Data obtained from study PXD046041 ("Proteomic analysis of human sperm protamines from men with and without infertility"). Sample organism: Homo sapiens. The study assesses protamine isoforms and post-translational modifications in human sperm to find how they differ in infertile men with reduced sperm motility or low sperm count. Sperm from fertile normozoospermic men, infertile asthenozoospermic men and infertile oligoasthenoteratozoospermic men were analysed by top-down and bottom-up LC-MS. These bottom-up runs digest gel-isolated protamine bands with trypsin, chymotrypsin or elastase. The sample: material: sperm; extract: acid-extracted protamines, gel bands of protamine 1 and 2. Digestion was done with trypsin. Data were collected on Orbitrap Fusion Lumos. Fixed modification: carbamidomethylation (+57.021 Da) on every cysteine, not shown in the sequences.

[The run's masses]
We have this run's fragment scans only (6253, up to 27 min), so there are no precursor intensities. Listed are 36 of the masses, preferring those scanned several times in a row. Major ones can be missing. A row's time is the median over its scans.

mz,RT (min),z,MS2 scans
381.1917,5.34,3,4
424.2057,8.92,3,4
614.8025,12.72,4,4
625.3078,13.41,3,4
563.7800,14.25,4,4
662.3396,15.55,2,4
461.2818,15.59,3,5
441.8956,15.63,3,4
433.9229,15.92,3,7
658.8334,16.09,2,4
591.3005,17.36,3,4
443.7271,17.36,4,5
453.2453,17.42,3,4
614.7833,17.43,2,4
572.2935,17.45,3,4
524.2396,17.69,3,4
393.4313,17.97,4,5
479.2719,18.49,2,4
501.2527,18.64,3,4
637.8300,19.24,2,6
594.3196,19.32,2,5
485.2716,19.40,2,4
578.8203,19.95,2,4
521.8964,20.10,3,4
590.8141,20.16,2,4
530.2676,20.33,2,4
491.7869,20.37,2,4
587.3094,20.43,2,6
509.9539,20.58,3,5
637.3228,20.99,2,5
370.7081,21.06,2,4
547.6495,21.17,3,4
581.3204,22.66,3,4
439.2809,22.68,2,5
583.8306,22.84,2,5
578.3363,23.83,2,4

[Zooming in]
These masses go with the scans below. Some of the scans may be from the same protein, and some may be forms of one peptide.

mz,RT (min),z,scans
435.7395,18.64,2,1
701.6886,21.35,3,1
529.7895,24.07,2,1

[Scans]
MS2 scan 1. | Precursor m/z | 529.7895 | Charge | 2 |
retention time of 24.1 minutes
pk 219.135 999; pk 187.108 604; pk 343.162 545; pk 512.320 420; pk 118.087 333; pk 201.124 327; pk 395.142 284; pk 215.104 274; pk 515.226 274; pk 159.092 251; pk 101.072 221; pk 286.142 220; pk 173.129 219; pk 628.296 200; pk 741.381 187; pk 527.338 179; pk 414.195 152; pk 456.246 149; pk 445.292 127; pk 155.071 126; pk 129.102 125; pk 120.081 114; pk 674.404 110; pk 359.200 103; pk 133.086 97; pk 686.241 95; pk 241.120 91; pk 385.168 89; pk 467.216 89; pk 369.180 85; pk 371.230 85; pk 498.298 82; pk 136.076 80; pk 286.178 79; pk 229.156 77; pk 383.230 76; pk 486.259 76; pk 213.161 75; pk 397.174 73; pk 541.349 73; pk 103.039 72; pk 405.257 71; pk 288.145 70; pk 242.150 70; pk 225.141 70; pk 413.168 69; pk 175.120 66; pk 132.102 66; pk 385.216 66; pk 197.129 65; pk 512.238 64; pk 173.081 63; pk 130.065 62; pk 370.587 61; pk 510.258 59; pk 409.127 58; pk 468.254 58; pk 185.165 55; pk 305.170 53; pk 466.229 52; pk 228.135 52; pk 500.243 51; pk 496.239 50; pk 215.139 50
Explained peaks:
- imm(Q), 101.072
- y(1), 118.087
- a(2), 187.108
- y(2)-H2O, 201.124
- b(2), 215.104
- y(2), 219.135
- int IGD, 286.142
- b(3), 343.162
- b(4), 456.246
- b(5)-NH3, 496.239
- b(6), 628.296
- b(7), 741.381
Match: DVQIGDIVTV - confident
Source protein: Small ribosomal subunit protein uS17 (RPS11, P62280)

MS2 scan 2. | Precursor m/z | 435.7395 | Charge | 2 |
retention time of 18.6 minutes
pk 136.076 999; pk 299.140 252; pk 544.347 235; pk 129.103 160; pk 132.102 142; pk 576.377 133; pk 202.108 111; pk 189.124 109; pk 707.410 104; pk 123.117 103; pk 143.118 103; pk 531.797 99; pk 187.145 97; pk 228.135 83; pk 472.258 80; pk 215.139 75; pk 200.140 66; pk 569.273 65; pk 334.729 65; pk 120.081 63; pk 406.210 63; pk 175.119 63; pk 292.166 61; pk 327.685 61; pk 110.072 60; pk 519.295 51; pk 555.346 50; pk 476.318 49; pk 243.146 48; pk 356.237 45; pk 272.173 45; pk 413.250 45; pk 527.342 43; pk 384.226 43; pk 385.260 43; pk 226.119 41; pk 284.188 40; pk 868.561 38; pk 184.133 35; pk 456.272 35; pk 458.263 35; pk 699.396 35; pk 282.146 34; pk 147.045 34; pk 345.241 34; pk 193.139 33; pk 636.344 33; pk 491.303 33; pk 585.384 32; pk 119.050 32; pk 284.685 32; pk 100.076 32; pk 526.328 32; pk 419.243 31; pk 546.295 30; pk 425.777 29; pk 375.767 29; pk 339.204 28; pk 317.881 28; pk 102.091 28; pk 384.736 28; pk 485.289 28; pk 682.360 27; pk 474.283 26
Explained peaks:
- y(1), 132.102
- imm(Y), 136.076
- y(2), 189.124
- a(2), 299.140
- int YKN, 406.210
- int KNIG, 413.250
- int YKNI, 519.295
- y(5), 544.347
- b(4), 569.273
- b(5), 682.360
- y(6), 707.410
Match: YYKNIGL - probable
Source protein: Small ribosomal subunit protein uS17 (RPS11, P62280)

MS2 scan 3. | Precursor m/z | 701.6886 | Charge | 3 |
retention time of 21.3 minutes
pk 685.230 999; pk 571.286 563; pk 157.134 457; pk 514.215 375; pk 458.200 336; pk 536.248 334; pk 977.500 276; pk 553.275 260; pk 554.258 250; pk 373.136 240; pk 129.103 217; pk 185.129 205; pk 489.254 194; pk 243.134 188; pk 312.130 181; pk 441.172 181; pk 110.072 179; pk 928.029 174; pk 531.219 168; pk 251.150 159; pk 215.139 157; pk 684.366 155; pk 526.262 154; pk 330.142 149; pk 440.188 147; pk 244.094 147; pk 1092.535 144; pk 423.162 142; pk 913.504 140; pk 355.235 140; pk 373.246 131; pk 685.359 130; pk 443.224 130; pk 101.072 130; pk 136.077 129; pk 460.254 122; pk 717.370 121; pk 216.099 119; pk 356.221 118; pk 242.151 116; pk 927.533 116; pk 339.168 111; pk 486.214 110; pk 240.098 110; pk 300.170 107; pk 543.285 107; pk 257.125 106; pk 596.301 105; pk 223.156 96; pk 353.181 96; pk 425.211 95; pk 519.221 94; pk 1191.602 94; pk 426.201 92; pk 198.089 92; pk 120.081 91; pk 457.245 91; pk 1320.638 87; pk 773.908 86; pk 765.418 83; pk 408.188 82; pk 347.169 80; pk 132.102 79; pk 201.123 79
Explained peaks:
- imm(Q), 101.072
- y(1)-H2O, 129.103
- a(2), 157.134
- b(2), 185.129
- y(8)++, 489.254
- y(10)++, 596.301
- y(12)++, 717.370
- y(6), 765.418
- y(13)++, 773.908
- y(8)-CH4SO, 913.504
- y(8), 977.500
- y(9), 1092.535
- y(10), 1191.602
- y(11), 1320.638
Match: ALDQEIIEVDPDTKEM(+15.99)LK - probable
Source protein: Small ribosomal subunit protein eS17 (RPS17, P08708)

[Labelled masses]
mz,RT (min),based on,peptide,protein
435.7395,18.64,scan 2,YYKNIGL,RPS11
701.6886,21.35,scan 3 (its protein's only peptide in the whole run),ALDQEIIEVDPDTKEM(+15.99)LK,RPS17 (rests on one peptide)
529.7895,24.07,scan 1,DVQIGDIVTV,RPS11

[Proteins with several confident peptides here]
- Scans 1 and 2: 2 peptides of Small ribosomal subunit protein uS17 (RPS11, P62280). These scans cover residues 36-42 and 119-128 of its 158 residues.